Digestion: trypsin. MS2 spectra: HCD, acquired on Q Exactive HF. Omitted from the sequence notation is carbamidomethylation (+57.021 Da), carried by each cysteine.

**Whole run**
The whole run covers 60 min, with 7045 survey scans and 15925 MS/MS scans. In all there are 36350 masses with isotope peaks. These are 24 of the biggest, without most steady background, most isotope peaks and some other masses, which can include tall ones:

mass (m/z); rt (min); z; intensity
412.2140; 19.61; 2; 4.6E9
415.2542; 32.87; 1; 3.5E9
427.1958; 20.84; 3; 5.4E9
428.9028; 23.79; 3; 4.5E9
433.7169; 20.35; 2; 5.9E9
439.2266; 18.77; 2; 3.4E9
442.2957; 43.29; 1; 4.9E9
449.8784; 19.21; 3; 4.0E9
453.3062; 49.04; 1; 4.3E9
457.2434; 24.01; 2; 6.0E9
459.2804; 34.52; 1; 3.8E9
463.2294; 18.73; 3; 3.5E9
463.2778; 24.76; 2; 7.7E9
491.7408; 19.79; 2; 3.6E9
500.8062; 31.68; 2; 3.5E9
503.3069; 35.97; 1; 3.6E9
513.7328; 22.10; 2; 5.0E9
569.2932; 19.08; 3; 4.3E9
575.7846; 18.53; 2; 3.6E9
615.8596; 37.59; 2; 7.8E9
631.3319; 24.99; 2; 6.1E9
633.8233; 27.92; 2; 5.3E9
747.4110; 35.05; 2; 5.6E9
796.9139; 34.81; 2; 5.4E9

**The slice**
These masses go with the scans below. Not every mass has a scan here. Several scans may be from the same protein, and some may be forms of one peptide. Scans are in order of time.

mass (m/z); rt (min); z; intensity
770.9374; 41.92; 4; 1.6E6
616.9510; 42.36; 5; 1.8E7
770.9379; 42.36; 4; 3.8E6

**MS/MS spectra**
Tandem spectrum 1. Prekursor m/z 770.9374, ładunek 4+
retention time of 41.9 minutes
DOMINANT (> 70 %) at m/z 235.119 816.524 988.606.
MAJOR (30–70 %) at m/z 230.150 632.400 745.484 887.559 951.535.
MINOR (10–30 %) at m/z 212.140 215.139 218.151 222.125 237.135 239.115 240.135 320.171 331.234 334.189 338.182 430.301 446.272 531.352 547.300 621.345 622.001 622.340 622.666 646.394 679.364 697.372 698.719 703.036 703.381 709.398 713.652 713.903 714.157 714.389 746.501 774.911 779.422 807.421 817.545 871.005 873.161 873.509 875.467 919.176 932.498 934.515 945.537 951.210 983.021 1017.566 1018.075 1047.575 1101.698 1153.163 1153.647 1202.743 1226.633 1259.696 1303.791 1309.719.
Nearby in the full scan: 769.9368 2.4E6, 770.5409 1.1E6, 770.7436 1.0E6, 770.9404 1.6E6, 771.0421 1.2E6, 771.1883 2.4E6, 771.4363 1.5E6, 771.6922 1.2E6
Peak labels: y2 (218.151); y3 (331.234); y4 (430.301); y5 (531.352); y6 (632.400); y7 (745.484); y8 (816.524); y9 (887.559); y10 (988.606); y11 (1101.698); y12 (1202.743); y13 (1303.791); y17++ (871.005); y20++ (1017.566); y23++ (1153.163); y25++ (1259.696); y26+++ (873.161); y28+++ (951.210); y28++++ (713.652); b2 (230.150); b9 (934.515); b12++ (621.345); b23+++ (779.422); b2-H2O (212.140); internal TI (215.139); internal PH (235.119); internal HV (237.135); internal PHV (334.189); internal PHVNV (547.300); y28++++ isotope (713.903); y28++++ 2nd isotope (714.157); y20++ isotope (1018.075)
Matches:
1) TKPHVNVGTIGHVDHGKTTLTAAITTVLAK: 99%

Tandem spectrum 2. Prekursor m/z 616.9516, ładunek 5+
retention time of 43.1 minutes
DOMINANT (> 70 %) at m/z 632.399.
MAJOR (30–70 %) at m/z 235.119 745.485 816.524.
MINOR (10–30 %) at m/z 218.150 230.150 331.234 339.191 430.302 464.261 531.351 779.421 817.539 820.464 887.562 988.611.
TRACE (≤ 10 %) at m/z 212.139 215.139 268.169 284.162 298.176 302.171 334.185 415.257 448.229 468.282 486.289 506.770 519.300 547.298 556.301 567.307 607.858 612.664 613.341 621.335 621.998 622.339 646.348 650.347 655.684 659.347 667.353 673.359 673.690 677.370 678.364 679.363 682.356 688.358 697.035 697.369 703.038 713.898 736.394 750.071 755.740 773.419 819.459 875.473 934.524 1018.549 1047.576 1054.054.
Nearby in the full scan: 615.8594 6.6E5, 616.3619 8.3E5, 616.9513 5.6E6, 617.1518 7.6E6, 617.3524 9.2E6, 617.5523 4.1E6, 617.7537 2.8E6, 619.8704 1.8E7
The same neutral mass as scan 1, at another charge. Recurring here: that scan's y3, y4, y5, y6, y7, y8, y9 and y10.
Peak labels: y2 (218.150); y3 (331.234); y4 (430.302); y5 (531.351); y6 (632.399); y7 (745.485); y8 (816.524); y9 (887.562); y10 (988.611); b2 (230.150); b4 (464.261); b6 (677.370); b6++ (339.191); b9 (934.524); b12++ (621.335); b22+++ (755.740); b23+++ (779.421); y10-NH3++ (486.289); b2-H2O (212.139); prec-H2O^5 (613.341); internal TI (215.139); internal PH (235.119); internal TTV-H2O (284.162); internal TTV (302.171); internal PHV (334.185); internal ITTV (415.257); internal PHVN (448.229); internal PHVNV (547.298)
Matches:
1) TKPHVNVGTIGHVDHGKTTLTAAITTVLAK: 99%

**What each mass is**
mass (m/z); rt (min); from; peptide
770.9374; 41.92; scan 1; TKPHVNVGTIGHVDHGKTTLTAAITTVLAK
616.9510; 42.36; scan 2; TKPHVNVGTIGHVDHGKTTLTAAITTVLAK
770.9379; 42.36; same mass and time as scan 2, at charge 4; TKPHVNVGTIGHVDHGKTTLTAAITTVLAK